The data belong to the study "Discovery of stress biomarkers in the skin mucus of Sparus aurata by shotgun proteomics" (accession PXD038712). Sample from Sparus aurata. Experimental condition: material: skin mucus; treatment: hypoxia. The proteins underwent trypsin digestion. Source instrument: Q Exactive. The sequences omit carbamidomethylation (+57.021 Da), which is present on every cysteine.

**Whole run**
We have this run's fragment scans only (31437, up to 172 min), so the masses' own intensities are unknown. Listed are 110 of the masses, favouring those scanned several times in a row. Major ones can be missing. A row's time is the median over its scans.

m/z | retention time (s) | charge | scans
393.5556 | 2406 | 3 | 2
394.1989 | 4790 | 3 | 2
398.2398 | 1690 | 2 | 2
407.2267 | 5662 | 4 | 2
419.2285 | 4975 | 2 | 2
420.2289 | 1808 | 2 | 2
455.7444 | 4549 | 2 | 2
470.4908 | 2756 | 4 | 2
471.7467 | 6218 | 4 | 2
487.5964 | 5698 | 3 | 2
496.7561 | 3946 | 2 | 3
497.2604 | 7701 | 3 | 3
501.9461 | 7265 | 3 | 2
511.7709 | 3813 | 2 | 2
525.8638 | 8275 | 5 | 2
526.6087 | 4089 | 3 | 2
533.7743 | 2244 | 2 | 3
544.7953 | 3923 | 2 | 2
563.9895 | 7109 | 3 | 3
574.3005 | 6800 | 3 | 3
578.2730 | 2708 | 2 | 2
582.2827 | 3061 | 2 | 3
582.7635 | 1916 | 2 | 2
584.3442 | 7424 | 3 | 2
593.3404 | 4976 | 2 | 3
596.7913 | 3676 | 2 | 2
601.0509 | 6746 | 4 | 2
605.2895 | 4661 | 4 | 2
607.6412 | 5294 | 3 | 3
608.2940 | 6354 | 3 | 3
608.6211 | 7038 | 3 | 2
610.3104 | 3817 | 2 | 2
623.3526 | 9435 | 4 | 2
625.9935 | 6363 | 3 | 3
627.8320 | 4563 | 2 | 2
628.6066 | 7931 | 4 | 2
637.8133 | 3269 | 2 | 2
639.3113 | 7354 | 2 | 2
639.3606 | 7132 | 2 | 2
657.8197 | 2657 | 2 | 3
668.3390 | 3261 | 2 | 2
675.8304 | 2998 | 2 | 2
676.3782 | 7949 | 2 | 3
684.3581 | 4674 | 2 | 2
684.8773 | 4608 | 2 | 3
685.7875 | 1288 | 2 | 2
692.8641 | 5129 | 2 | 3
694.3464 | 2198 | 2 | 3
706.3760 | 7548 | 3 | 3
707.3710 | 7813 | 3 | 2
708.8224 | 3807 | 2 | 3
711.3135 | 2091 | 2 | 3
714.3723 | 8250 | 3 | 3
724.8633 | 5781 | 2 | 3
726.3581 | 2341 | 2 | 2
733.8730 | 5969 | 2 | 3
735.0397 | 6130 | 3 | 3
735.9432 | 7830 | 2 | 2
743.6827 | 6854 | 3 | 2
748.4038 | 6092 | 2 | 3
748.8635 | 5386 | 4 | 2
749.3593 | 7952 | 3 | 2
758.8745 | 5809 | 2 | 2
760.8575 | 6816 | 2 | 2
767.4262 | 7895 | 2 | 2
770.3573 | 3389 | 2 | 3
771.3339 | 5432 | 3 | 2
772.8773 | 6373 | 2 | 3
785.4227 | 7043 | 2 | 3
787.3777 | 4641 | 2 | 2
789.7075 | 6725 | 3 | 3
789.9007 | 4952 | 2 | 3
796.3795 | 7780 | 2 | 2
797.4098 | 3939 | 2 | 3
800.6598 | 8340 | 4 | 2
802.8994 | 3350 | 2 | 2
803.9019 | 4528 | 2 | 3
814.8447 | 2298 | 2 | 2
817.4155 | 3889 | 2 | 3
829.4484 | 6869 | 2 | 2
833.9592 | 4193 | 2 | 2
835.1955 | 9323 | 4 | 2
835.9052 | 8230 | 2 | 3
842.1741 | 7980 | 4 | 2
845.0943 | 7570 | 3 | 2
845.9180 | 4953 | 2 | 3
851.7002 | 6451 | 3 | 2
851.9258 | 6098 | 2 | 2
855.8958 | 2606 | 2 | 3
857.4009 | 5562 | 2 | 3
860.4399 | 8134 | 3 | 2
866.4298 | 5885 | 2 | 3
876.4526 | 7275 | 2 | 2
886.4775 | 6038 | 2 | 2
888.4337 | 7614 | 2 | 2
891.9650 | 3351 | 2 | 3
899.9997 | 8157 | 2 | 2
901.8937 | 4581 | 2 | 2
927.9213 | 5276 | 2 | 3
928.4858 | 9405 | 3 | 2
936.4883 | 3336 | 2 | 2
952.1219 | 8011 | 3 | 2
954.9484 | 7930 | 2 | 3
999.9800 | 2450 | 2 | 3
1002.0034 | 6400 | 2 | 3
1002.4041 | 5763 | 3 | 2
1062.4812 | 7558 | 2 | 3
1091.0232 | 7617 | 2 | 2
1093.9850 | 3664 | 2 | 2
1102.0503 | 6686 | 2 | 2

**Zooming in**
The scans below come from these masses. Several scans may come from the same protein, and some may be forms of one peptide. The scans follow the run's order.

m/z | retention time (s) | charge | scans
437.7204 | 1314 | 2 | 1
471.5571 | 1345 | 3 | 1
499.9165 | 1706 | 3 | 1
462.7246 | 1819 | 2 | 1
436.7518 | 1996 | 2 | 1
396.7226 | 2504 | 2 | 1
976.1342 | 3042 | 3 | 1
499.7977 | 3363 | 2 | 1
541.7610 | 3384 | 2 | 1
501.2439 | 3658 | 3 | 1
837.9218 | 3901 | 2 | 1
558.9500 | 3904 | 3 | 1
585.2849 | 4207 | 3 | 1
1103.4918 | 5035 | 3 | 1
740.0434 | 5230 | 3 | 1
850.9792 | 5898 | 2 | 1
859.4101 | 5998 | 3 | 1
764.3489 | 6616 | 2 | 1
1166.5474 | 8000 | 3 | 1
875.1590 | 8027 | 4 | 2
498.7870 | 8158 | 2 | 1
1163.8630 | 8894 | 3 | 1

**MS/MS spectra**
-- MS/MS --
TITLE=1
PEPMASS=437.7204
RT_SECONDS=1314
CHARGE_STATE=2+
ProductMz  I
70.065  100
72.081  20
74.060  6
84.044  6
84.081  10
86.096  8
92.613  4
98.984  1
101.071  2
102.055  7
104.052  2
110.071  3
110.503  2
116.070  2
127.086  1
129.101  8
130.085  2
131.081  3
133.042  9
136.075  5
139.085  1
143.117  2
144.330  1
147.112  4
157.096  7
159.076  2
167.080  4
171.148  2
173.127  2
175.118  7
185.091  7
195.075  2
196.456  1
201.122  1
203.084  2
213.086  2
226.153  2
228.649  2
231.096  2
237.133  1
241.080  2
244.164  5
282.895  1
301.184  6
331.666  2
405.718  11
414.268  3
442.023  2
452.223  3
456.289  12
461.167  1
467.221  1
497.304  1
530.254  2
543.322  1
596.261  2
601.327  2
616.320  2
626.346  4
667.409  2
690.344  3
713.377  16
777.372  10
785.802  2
Top candidate: PSEM[Oxidation]LGPK
How sure: 0.99
Source protein: Fumarate hydratase, mitochondrial (FH, A0A671VNF3)
Assignments:
mz,ion
70.065,imm. P
84.044,imm. E-H2O
84.081,imm. K-NH3
86.096,imm. L/I
102.055,imm. E
104.052,imm. M
129.101,y1-H2O
130.085,y1-NH3
147.112,y1
157.096,a2
167.080,b2-H2O
185.091,b2
226.153,y2-H2O
244.164,y2
301.184,y3
405.718,parent-CH4SO^2+
414.268,y4
461.167,b4
497.304,y5-CH4SO
626.346,y6-CH4SO
690.344,y6
713.377,y7-CH4SO
777.372,y7

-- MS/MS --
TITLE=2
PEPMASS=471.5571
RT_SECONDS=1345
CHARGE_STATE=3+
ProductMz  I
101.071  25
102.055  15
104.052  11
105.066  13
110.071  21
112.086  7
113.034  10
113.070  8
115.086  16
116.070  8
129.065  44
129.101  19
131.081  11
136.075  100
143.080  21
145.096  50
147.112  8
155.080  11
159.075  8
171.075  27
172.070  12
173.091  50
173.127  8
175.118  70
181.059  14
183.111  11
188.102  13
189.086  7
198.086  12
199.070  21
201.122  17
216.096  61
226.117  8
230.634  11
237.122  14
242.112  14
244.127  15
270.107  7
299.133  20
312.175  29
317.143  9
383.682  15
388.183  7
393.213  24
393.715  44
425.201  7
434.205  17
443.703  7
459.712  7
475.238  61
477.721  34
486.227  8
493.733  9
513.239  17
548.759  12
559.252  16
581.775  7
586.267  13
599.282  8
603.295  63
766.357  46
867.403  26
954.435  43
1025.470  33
Top candidate: TNTAASTYQYHR
How sure: 0.99
Source protein: Plakophilin 1b (PKP1, A0A671YUV4)
Assignments:
mz,ion
101.071,imm. Q
110.071,imm. H
112.086,imm. R-NH3
115.086,internal-AA-CO
131.081,internal-AS-CO
136.075,imm. Y
143.080,internal-AA
145.096,internal-TA-CO
155.080,internal-TA-H2O
159.075,internal-AS
171.075,internal-ST-H2O
173.091,internal-TA
175.118,y1
188.102,a2
189.086,internal-ST
198.086,b2-H2O
199.070,b2-NH3
216.096,b2
226.117,internal-TAA-H2O
244.127,internal-TAA
299.133,b3-H2O
312.175,y2
317.143,b3
383.682,y5^2+
388.183,b4
425.201,y6-H2O^2+
434.205,y6^2+
475.238,y3
477.721,y7^2+
513.239,y8^2+
548.759,y9^2+
586.267,y4-NH3
599.282,y10^2+
603.295,y4
766.357,y5
867.403,y6
954.435,y7
1025.470,y8

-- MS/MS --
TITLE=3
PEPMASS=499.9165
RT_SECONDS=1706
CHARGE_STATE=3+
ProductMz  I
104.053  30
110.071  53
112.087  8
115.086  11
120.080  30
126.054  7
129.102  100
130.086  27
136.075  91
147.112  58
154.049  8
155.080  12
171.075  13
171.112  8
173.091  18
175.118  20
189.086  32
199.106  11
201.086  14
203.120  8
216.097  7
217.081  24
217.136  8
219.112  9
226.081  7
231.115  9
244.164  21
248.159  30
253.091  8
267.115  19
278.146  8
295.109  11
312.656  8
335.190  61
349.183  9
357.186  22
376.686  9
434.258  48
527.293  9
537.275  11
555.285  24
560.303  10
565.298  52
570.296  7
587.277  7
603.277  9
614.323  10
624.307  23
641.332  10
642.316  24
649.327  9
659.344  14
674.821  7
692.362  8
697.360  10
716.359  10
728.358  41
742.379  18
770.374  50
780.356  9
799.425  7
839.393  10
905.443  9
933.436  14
Top candidate: AERPTSQYMVSTK
How sure: 0.99
Source protein: Plakophilin 1b (PKP1, A0A671YUV4)
Assignments:
mz,ion
104.053,imm. M
112.087,imm. R-NH3
129.102,y1-H2O
130.086,y1-NH3
136.075,imm. Y
147.112,y1
171.075,internal-TS-H2O
171.112,internal-PT-CO
173.091,a2
189.086,internal-TS
199.106,internal-PT
201.086,b2
203.120,internal-MV-CO
216.097,internal-SQ
219.112,b4-NH3^2+
231.115,internal-MV
248.159,y2
267.115,internal-YM-CO
278.146,b5^2+
295.109,internal-YM
312.656,b6-H2O^2+
335.190,y3
357.186,b3
376.686,b7-H2O^2+
434.258,y4
527.293,a5
537.275,b5-H2O
555.285,b5
565.298,y5
614.323,a6
624.307,b6-H2O
642.316,b6
649.327,y11^2+
728.358,y6
742.379,a7
770.374,b7
839.393,y7-NH3
905.443,a8
933.436,b8

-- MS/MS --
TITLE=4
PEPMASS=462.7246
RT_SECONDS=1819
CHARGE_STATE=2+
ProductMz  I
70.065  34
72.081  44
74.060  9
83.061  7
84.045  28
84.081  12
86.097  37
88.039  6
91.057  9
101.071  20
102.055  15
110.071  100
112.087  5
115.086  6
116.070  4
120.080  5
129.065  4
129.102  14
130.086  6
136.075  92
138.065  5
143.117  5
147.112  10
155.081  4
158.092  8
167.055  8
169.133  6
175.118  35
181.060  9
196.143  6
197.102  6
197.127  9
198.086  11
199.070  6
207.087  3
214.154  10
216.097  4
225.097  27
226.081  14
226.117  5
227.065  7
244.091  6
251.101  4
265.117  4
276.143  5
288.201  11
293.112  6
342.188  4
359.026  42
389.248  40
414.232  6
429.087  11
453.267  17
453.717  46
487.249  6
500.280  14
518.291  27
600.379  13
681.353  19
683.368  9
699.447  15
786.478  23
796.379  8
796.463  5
Top candidate: QDYETLR
How sure: 0.99
Source protein: calpain-2 (LOC115597148, A0A671YQ70)
Assignments:
mz,ion
74.060,imm. T
84.045,imm. E-H2O
86.097,imm. L/I
88.039,imm. D
101.071,a1
102.055,imm. E
112.087,imm. R-NH3
136.075,imm. Y
158.092,y1-NH3
175.118,y1
216.097,a2
226.081,b2-H2O
227.065,b2-NH3
244.091,b2
288.201,y2
389.248,y3
453.717,parent-H2O^2+
500.280,y4-H2O
518.291,y4
681.353,y5
796.379,y6

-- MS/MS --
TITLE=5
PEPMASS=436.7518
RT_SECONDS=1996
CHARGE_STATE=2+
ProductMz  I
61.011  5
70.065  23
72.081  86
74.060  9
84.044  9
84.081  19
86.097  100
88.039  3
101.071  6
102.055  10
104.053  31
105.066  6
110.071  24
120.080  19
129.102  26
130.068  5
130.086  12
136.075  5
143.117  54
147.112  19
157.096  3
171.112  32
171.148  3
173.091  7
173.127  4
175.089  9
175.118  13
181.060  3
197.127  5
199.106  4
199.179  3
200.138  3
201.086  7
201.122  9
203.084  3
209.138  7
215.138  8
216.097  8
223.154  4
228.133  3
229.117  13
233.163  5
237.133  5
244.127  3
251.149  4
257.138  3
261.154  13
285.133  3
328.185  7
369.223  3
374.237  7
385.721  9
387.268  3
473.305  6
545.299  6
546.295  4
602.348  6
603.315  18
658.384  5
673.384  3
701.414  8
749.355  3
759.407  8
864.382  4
Top candidate: LGVGSGNLR
How sure: 0.99
Source protein: PrdX deacylase domain-containing protein 1 (LOC115596074, A0A671YJI3)
Assignments:
mz,ion
72.081,imm. V
86.097,imm. L/I
129.102,internal-GV-CO
143.117,a2
157.096,internal-GV
171.112,b2
175.118,y1
200.138,internal-NL-CO
228.133,internal-NL
244.127,internal-VGS
546.295,y5
603.315,y6
759.407,y8
Likely co-fragmented peptide: AVVEVINK (2+), giving y1 147.112, y2 261.154, y3 374.237, y4 473.305, y5 602.348, y6 701.414

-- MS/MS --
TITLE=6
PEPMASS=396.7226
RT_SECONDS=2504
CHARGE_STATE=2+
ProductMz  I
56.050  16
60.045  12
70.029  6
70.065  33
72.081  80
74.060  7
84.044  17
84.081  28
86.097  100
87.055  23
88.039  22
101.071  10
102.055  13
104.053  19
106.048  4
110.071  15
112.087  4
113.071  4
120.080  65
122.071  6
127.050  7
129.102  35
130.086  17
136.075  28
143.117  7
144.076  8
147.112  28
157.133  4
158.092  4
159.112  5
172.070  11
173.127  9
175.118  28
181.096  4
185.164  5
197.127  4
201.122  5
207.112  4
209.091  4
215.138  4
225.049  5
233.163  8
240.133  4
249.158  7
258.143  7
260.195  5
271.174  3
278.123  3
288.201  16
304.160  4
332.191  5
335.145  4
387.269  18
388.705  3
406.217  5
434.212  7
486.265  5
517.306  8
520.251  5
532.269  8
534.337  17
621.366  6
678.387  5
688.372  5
Top candidate: NGSFVLR
How sure: 0.95
Source protein: calpain-2 (LOC115597148, A0A671YQ70)
Assignments:
mz,ion
60.045,imm. S
72.081,imm. V
86.097,imm. L/I
87.055,a1
112.087,imm. R-NH3
120.080,imm. F
144.076,a2
158.092,y1-NH3
172.070,b2
175.118,y1
271.174,y2-NH3
288.201,y2
387.269,y3
517.306,y4-NH3
534.337,y4
621.366,y5
678.387,y6

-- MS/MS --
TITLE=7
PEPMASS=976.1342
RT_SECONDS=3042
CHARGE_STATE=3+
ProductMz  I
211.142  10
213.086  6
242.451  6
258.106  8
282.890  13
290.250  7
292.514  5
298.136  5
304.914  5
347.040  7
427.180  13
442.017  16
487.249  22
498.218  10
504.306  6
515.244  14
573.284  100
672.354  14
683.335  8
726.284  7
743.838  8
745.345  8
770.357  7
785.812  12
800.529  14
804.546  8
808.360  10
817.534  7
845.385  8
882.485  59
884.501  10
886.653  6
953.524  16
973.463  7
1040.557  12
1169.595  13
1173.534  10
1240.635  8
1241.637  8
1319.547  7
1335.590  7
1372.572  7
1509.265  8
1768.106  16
Top candidate: KEEQPASTTSNGQQEAAESAPLVPEAEK
How sure: 0.90
Source protein: Receptor-type tyrosine-protein phosphatase C (ptprc, A0A671Y4P1)
Assignments:
mz,ion
211.142,internal-PL
258.106,internal-EQ
298.136,b5-NH3^2+
427.180,internal-PEAE
487.249,a4
498.218,b4-NH3
515.244,b4
573.284,y5
672.354,y6
683.335,b6
743.838,b14^2+
770.357,b7
808.360,b15^2+
882.485,y8
953.524,y9
1040.557,y10
1169.595,y11
1173.534,b11
1240.635,y12
1241.637,y12 13C

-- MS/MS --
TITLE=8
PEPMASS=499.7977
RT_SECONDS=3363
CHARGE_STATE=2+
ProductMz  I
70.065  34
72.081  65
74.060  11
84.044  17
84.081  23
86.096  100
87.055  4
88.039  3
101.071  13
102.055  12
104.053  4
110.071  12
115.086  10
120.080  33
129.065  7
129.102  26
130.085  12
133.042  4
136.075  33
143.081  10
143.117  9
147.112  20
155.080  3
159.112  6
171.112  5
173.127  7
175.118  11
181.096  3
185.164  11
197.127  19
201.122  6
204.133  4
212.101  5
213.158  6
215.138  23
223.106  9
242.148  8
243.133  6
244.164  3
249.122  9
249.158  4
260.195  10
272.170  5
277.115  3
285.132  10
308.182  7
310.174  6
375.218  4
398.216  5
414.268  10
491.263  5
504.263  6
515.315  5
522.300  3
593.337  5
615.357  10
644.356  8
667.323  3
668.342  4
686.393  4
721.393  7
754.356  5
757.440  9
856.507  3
Top candidate: AAVIETPLGK
How sure: 0.99
Source protein: Niban apoptosis regulator 1a (niban1a, A0A671URX7)
Assignments:
mz,ion
70.065,imm. P
72.081,imm. V
74.060,imm. T
84.044,imm. E-H2O
84.081,imm. K-NH3
86.096,imm. L/I
102.055,imm. E
115.086,a2
129.102,y1-H2O
130.085,y1-NH3
143.081,b2
143.117,internal-AV-CO
147.112,y1
171.112,internal-AV
185.164,internal-VI-CO
204.133,y2
213.158,internal-VI
215.138,internal-IE-CO
242.148,b3
243.133,internal-IE
249.158,y5-H2O^2+
414.268,y4
515.315,y5
644.356,y6
757.440,y7
856.507,y8

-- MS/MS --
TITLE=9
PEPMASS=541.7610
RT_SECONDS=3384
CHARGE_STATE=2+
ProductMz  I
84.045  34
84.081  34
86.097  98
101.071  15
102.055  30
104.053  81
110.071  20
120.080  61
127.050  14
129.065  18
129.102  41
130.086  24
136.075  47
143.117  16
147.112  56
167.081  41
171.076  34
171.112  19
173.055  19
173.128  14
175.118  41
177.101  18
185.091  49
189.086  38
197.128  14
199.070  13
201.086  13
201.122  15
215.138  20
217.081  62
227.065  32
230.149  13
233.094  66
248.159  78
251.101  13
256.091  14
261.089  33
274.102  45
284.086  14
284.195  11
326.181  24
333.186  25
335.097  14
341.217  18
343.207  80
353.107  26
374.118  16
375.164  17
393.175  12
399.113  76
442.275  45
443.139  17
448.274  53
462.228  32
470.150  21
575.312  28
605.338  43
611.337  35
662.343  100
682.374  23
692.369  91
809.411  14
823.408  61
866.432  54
Top candidate: TDGFSLETGR
How sure: 0.99
Source protein: calpain-2 (LOC115597148, A0A671YQ70)
Assignments:
mz,ion
84.045,imm. E-H2O
86.097,imm. L/I
102.055,imm. E
120.080,imm. F
175.118,y1
189.086,a2
199.070,b2-H2O
217.081,b2
256.091,b3-H2O
274.102,b3
333.186,y3
462.228,y4
575.312,y5
662.343,y6
809.411,y7
866.432,y8
Likely co-fragmented peptide: EMMSYVPAR (2+), giving b2 261.089, y3 343.207, y4 442.275, y5 605.338, y6 692.369, y7 823.408

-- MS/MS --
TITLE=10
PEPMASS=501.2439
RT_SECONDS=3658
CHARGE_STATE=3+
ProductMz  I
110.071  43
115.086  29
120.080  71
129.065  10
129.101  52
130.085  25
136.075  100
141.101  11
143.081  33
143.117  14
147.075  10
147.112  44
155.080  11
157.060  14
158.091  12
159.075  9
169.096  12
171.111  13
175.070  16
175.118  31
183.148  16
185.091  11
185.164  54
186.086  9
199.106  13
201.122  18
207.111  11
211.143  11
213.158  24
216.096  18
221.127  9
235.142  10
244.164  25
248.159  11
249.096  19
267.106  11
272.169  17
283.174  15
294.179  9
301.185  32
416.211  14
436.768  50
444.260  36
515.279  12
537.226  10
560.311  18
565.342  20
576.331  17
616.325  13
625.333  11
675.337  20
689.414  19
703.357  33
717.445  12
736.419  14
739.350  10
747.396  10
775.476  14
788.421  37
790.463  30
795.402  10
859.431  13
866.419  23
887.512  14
Top candidate: SSSQFVYSTVDGPK
How sure: 0.99
Source protein: Plakophilin 1b (PKP1, A0A671YUV4)
Assignments:
mz,ion
120.080,imm. F
129.101,y1-H2O
130.085,y1-NH3
136.075,imm. Y
147.075,a2
147.112,y1
157.060,b2-H2O
175.070,b2
244.164,y2
283.174,y3-H2O
301.185,y3
416.211,y4
515.279,y5
537.226,b5
616.325,y6
703.357,y7
866.419,y8
Likely co-fragmented peptide: IPTISTQLK (2+), giving b2 211.143, y5 576.331, y6 689.414, y7 790.463, y8 887.512

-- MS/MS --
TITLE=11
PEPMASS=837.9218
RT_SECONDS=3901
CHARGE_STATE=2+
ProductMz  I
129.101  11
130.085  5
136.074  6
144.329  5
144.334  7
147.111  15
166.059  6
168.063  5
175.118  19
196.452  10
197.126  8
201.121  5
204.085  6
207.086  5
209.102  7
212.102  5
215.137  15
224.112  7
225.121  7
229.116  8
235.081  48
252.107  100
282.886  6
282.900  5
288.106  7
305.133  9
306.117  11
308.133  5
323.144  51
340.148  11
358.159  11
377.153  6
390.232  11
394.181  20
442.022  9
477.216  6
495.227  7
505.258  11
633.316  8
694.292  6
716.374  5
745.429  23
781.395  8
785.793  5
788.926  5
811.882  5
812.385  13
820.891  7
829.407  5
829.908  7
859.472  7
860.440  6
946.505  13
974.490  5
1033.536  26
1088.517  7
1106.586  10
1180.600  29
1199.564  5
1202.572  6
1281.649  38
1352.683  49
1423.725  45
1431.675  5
Top candidate: NHAATFSSNPQFVVR
How sure: 0.99
Source protein: calpain-2 (LOC115597148, A0A671YQ70)
Assignments:
mz,ion
175.118,y1
209.102,internal-HA
212.102,internal-NP
224.112,a2
235.081,b2-NH3
252.107,b2
305.133,b3-H2O
306.117,b3-NH3
323.144,b3
377.153,b4-NH3
394.181,b4
477.216,b5-H2O
495.227,b5
745.429,y6
829.407,parent-NH3^2+
829.908,parent-NH3^2+ 13C
859.472,y7
946.505,y8
1033.536,y9
1180.600,y10
1281.649,y11
1352.683,y12
1423.725,y13

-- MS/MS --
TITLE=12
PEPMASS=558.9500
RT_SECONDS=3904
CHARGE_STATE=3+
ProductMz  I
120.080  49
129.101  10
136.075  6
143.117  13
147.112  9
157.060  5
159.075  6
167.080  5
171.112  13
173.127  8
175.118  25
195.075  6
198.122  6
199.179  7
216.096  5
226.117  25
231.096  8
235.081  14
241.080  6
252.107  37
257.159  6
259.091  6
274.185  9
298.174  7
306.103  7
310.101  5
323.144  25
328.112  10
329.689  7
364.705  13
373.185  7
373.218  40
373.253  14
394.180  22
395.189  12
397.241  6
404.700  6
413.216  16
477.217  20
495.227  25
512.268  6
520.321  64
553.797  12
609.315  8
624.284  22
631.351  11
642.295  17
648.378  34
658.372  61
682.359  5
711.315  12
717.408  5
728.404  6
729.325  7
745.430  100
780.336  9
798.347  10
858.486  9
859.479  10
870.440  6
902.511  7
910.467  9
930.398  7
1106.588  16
The same neutral mass as scan 11, at another charge and at about the same time. The peaks in common include scan 11's b2, b3, b4, b5, y1, y6 and y7.
Top candidate: NHAATFSSNPQFVVR
How sure: 0.99
Source protein: calpain-2 (LOC115597148, A0A671YQ70)
Assignments:
mz,ion
120.080,imm. F
175.118,y1
198.122,internal-PQ-CO
226.117,internal-PQ
235.081,b2-NH3
252.107,b2
257.159,y2-NH3
274.185,y2
323.144,b3
364.705,y6-NH3^2+
373.185,internal-PQF
373.218,y6^2+
373.253,y3
394.180,b4
477.217,b5-H2O
495.227,b5
520.321,y4
624.284,b6-H2O
631.351,y5-NH3
642.295,b6
648.378,y5
711.315,b7-H2O
728.404,y6-NH3
729.325,b7
745.430,y6
798.347,b8-H2O
859.479,y7
930.398,b9

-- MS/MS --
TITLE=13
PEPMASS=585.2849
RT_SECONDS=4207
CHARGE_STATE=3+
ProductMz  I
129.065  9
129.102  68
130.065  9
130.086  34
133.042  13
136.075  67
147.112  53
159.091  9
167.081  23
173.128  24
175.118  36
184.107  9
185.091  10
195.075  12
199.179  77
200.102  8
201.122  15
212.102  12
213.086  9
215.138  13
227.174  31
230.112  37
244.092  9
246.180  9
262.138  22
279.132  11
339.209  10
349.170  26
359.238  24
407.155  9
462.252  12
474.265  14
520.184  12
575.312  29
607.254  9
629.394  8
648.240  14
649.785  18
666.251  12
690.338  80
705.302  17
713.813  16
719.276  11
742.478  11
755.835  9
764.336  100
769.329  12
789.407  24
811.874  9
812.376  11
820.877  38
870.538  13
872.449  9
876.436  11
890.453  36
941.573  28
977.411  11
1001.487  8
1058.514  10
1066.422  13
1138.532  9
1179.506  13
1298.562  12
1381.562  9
Top candidate: ILTQCFDREELSDK
How sure: 0.99
Source protein: Myosin Ic, paralog b (MYO1C, A0A671Y6T2)
Assignments:
mz,ion
129.102,y1-H2O
130.086,y1-NH3
133.042,imm. C(cam)
147.112,y1
199.179,a2
227.174,b2
262.138,y2
349.170,y3
462.252,y4
649.785,y10^2+
705.302,y11-NH3^2+
713.813,y11^2+
764.336,y12^2+
811.874,y13-H2O^2+
812.376,y13-H2O^2+ 13C
820.877,y13^2+
876.436,y7
1138.532,y9
1298.562,y10
Likely co-fragmented peptide: QMYDQAQTVDTDALR (3+), giving y1 175.118, y3 359.238, y4 474.265, y5 575.312, b5 666.251, y6 690.338, y7 789.407, y8 890.453

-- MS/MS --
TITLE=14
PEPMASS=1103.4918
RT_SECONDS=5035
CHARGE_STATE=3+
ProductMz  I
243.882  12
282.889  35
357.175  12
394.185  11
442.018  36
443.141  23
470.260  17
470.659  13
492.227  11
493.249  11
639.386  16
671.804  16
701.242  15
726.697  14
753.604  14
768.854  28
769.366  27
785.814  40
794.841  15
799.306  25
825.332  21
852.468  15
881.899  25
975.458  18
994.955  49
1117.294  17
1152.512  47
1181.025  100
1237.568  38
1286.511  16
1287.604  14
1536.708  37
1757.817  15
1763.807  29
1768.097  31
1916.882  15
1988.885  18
Top candidate: ESEDSSTVIGPSMPEPEPPHTEPVESATEDK
How sure: 0.90
Source protein: RNA-binding protein 42 (rbm42, A0A671U2E9)
Assignments:
mz,ion
443.141,b4-H2O
492.227,y4
671.804,y12^2+
768.854,y14^2+
881.899,y16^2+
975.458,y9
994.955,y18^2+
1152.512,y21^2+
1181.025,y22^2+
1237.568,y23^2+
1536.708,y14
1988.885,y18

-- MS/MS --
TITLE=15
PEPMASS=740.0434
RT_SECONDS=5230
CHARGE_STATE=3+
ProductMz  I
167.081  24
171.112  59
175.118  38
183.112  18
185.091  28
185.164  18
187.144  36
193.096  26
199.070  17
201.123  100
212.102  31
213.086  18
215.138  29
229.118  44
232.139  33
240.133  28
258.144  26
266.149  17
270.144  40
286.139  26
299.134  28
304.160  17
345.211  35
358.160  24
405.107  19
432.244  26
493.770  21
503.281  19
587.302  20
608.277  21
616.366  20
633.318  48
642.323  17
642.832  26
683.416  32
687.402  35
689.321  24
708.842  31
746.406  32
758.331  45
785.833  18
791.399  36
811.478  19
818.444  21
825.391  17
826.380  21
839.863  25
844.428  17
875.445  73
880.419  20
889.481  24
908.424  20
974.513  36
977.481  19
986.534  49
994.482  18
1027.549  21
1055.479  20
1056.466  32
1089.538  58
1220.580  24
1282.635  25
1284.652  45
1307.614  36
Top candidate: SSLSSPSVSTPNSPAMALASPTK isolated at M+1
How sure: 0.90
Source protein: Niban apoptosis regulator 1a (niban1a, A0A671URX7)
Assignments:
mz,ion
270.144,b3-H2O
345.211,y3
432.244,y4
493.770,y10^2+
503.281,y5
616.366,y6
642.832,y13^2+
687.402,y7
818.444,y8
889.481,y9
986.534,y10
1284.652,y13

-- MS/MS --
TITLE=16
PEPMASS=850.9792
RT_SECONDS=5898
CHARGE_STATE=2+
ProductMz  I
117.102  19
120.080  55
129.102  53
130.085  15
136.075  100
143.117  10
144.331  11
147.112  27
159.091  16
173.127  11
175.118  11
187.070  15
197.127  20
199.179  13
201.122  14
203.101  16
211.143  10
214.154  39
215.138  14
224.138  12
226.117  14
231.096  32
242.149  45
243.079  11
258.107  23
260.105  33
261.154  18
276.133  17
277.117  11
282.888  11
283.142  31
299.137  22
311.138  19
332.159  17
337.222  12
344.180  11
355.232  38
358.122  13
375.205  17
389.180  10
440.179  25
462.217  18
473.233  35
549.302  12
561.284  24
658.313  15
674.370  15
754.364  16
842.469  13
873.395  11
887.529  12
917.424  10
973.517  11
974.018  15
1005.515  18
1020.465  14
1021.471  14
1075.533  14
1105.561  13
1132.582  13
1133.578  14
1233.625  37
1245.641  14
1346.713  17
Top candidate: QLLLTSNSAVIVEEGK
How sure: 0.99
Source protein: Myosin Ic, paralog b (MYO1C, A0A671Y6T2)
Assignments:
mz,ion
129.102,y1-H2O
130.085,y1-NH3
147.112,y1
214.154,a2
224.138,b2-H2O
242.149,b2
337.222,b3-H2O
355.232,b3
462.217,y4
561.284,y5
674.370,y6
1132.582,y11
1133.578,y11 13C
1233.625,y12
1346.713,y13

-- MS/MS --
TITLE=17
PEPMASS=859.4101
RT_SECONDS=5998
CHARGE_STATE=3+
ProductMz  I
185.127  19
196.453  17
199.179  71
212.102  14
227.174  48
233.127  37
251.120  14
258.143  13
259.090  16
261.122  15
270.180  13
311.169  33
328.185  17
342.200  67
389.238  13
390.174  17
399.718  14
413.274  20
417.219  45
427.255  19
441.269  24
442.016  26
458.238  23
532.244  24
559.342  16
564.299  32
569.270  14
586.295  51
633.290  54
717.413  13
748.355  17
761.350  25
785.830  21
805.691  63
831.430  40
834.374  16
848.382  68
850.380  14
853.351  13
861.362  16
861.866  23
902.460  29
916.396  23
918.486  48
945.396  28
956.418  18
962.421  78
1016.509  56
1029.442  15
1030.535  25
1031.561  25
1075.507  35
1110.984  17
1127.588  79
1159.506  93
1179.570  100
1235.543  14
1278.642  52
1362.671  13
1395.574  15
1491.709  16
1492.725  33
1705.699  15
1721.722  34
Top candidate: GIVPVNFQPTQCCLNSQTDNQR
How sure: 0.90
Source protein: Trafficking protein particle complex subunit 8 (TRAPPC8, A0A671Y476)
Assignments:
mz,ion
270.180,b3
311.169,internal-PVN
390.174,internal-NFQ
417.219,y3
458.238,internal-PVNF
532.244,y4
586.295,internal-PVNFQ
633.290,y5
761.350,y6
848.382,y7
861.362,y14^2+
861.866,y14^2+ 13C
916.396,y15-H2O^2+
945.396,y8-NH3
962.421,y8
1075.507,y9
1235.543,y10
1395.574,y11
1721.722,y14

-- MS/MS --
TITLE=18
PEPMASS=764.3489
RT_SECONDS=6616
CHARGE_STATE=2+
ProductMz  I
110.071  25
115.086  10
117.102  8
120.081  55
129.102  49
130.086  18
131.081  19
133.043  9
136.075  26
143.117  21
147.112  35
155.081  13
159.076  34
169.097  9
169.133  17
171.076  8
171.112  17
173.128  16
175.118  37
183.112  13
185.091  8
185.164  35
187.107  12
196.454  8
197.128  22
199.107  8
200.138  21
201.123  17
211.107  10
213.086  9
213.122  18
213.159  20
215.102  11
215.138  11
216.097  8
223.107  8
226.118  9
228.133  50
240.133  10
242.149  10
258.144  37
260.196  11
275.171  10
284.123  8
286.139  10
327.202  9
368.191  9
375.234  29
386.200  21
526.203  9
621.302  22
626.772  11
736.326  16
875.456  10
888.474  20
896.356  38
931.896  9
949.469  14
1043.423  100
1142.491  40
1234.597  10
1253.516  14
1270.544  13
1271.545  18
Top candidate: SAVQVFCDMDSLR
How sure: 0.99
Source protein: a variant or close relative of Microfibril-associated glycoprotein 4-like (LOC115579797, A0A671UI57)
Assignments:
mz,ion
120.081,imm. F
131.081,a2
133.043,imm. C(cam)
143.117,internal-AV-CO
159.076,b2
171.112,internal-AV
173.128,internal-SL-CO
175.118,y1
183.112,internal-SL-H2O
200.138,internal-VQ-CO
201.123,internal-SL
228.133,internal-VQ
240.133,b3-H2O
258.144,b3
327.202,internal-VQV
368.191,b4-H2O
375.234,y3
386.200,b4
621.302,y5
626.772,y10-H2O^2+
736.326,y6
896.356,y7
1043.423,y8
1142.491,y9
1253.516,y10-NH3
1270.544,y10
1271.545,y10 13C

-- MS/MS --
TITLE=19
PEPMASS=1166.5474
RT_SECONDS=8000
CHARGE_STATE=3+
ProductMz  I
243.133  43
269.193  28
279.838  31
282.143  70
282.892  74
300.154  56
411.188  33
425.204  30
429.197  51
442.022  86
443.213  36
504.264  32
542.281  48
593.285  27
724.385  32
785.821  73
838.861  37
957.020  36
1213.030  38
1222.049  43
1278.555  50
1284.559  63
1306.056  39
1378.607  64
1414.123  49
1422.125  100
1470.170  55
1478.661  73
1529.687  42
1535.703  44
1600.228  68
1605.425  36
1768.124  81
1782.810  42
Top candidate: EAVELLSSLDETYQHCGAAYIQHNTYIDEK
How sure: 0.90
Source protein: Plakophilin 1b (PKP1, A0A671YUV4)
Assignments:
mz,ion
243.133,internal-EL
282.143,b3-H2O
300.154,b3
411.188,b4-H2O
429.197,b4
504.264,y4
542.281,b5
724.385,b7-H2O
1278.555,y21^2+
1378.607,y23^2+
1422.125,y24^2+
1478.661,y25^2+
1782.810,y15

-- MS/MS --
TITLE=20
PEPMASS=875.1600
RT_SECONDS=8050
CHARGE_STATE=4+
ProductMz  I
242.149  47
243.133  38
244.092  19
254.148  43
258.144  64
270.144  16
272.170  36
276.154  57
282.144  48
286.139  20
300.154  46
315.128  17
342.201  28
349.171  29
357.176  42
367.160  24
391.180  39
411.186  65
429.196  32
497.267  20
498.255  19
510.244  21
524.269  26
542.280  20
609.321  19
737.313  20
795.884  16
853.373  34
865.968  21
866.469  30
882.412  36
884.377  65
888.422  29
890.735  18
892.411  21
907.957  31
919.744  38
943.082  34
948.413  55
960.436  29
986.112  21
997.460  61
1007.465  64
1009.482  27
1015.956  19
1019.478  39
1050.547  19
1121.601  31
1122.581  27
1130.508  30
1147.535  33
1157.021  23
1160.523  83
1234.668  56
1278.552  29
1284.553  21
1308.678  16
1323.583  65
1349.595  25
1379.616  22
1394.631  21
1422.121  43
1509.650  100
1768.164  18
The same neutral mass as scan 19, in a different charge state. The peaks in common include scan 19's b3, b4, b5, y21^2+ and y24^2+.
Top candidate: EAVELLSSLDETYQHCGAAYIQHNTYIDEK
How sure: 0.90
Source protein: Plakophilin 1b (PKP1, A0A671YUV4)
Assignments:
mz,ion
258.144,y2-H2O
276.154,y2
282.144,b3-H2O
300.154,b3
342.201,internal-VEL
391.180,y3
411.186,b4-H2O
429.196,b4
510.244,y8^2+
524.269,b5-H2O
542.280,b5
882.412,y7
948.413,y24^3+
960.436,y16^2+
986.112,y25^3+
1015.956,y17-NH3^2+
1019.478,y8
1130.508,y9-NH3
1147.535,y9
1278.552,y21^2+
1422.121,y24^2+

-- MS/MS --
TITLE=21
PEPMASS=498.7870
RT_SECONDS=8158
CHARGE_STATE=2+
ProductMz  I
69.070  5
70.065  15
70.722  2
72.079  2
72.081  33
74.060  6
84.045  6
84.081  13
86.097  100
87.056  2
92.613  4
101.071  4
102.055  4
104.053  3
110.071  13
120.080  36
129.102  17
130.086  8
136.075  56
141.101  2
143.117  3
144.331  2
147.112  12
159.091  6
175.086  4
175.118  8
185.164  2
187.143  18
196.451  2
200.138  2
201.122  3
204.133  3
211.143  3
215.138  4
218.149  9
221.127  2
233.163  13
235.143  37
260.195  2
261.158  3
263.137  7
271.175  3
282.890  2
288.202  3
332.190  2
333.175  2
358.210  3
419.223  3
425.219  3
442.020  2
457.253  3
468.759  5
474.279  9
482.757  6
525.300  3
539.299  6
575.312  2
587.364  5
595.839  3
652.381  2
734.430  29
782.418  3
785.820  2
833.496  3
Top candidate: no peptide assigned

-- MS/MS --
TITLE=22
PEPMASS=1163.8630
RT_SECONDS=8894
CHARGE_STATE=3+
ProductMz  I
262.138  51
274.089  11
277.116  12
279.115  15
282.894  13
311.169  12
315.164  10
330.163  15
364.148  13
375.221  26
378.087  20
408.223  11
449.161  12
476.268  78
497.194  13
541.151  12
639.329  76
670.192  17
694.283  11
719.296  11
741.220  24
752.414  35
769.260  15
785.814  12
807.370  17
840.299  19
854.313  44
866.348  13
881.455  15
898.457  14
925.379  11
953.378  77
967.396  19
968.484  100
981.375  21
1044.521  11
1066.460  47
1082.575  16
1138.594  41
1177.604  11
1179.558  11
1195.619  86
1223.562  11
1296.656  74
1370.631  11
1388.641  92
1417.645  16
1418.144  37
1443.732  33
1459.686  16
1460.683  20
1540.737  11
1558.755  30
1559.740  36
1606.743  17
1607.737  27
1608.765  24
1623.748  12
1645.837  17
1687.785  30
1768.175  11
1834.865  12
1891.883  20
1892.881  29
Top candidate: VCGCYEALIGGSTTEGFEDFTGGISELYTLDK
How sure: 0.99
Source protein: calpain-2 (LOC115597148, A0A671YQ70)
Assignments:
mz,ion
262.138,y2
277.116,internal-FE
315.164,internal-IGGS
330.163,internal-ISE
364.148,internal-YEA
375.221,y3
378.087,internal-CGC
449.161,internal-GFED
476.268,y4
541.151,internal-CGCY
639.329,y5
752.414,y6
769.260,b6
840.299,b7
881.455,y7
925.379,a8
953.378,b8
968.484,y8
1066.460,b9
1138.594,y10
1177.604,y11-H2O
1195.619,y11
1296.656,y12
1443.732,y13
1540.737,y14-H2O
1558.755,y14
1687.785,y15
1834.865,y16
1891.883,y17
1892.881,y17 13C

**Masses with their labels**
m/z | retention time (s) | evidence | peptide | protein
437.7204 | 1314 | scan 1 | PSEM[Oxidation]LGPK | Fumarate hydratase, mitochondrial (A0A671VNF3)
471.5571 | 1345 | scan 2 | TNTAASTYQYHR | PKP1
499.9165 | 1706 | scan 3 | AERPTSQYMVSTK | PKP1
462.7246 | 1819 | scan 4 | QDYETLR | calpain-2 (A0A671YQ70)
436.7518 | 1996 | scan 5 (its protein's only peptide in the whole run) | LGVGSGNLR | PrdX deacylase domain-containing protein 1 (A0A671YJI3) (rests on one peptide)
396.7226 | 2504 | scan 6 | NGSFVLR | calpain-2 (A0A671YQ70)
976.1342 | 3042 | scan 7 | KEEQPASTTSNGQQEAAESAPLVPEAEK | ptprc
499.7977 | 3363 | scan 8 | AAVIETPLGK | niban1a
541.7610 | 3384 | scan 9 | TDGFSLETGR | calpain-2 (A0A671YQ70)
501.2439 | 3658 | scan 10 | SSSQFVYSTVDGPK | PKP1
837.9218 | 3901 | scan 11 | NHAATFSSNPQFVVR | calpain-2 (A0A671YQ70)
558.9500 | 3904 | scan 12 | NHAATFSSNPQFVVR | calpain-2 (A0A671YQ70)
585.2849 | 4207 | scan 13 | ILTQCFDREELSDK | MYO1C
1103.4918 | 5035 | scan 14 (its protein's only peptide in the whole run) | ESEDSSTVIGPSMPEPEPPHTEPVESATEDK | rbm42 (rests on one peptide)
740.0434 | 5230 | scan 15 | SSLSSPSVSTPNSPAMALASPTK isolated at M+1 | niban1a
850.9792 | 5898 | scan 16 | QLLLTSNSAVIVEEGK | MYO1C
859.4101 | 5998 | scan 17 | GIVPVNFQPTQCCLNSQTDNQR | TRAPPC8
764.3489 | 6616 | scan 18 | SAVQVFCDMDSLR | a variant or close relative of Microfibril-associated glycoprotein 4-like (A0A671UI57)
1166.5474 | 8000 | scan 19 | EAVELLSSLDETYQHCGAAYIQHNTYIDEK | PKP1
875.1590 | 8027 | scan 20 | EAVELLSSLDETYQHCGAAYIQHNTYIDEK | PKP1
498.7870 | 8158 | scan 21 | unassigned | -
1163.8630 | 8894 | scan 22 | VCGCYEALIGGSTTEGFEDFTGGISELYTLDK | calpain-2 (A0A671YQ70)

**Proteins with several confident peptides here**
- Scans 2, 3, 10, 19 and 20: 4 peptides of Plakophilin 1b (PKP1, A0A671YUV4). These scans cover residues 114-125, 169-181, 233-246 and 278-307 of its 754 residues.
- Scans 4, 6, 9, 11, 12 and 22: 5 peptides of calpain-2 (LOC115597148, A0A671YQ70). These scans cover residues 30-36, 188-219, 376-390, 491-497 and 566-575 of its 705 residues.
- Scans 8 and 15: 2 peptides of Niban apoptosis regulator 1a (niban1a, A0A671URX7). These scans cover residues 578-600 and 639-648 of its 981 residues.
- Scans 13 and 16: 2 peptides of Myosin Ic, paralog b (MYO1C, A0A671Y6T2). These scans cover residues 619-632 and 977-992 of its 1108 residues.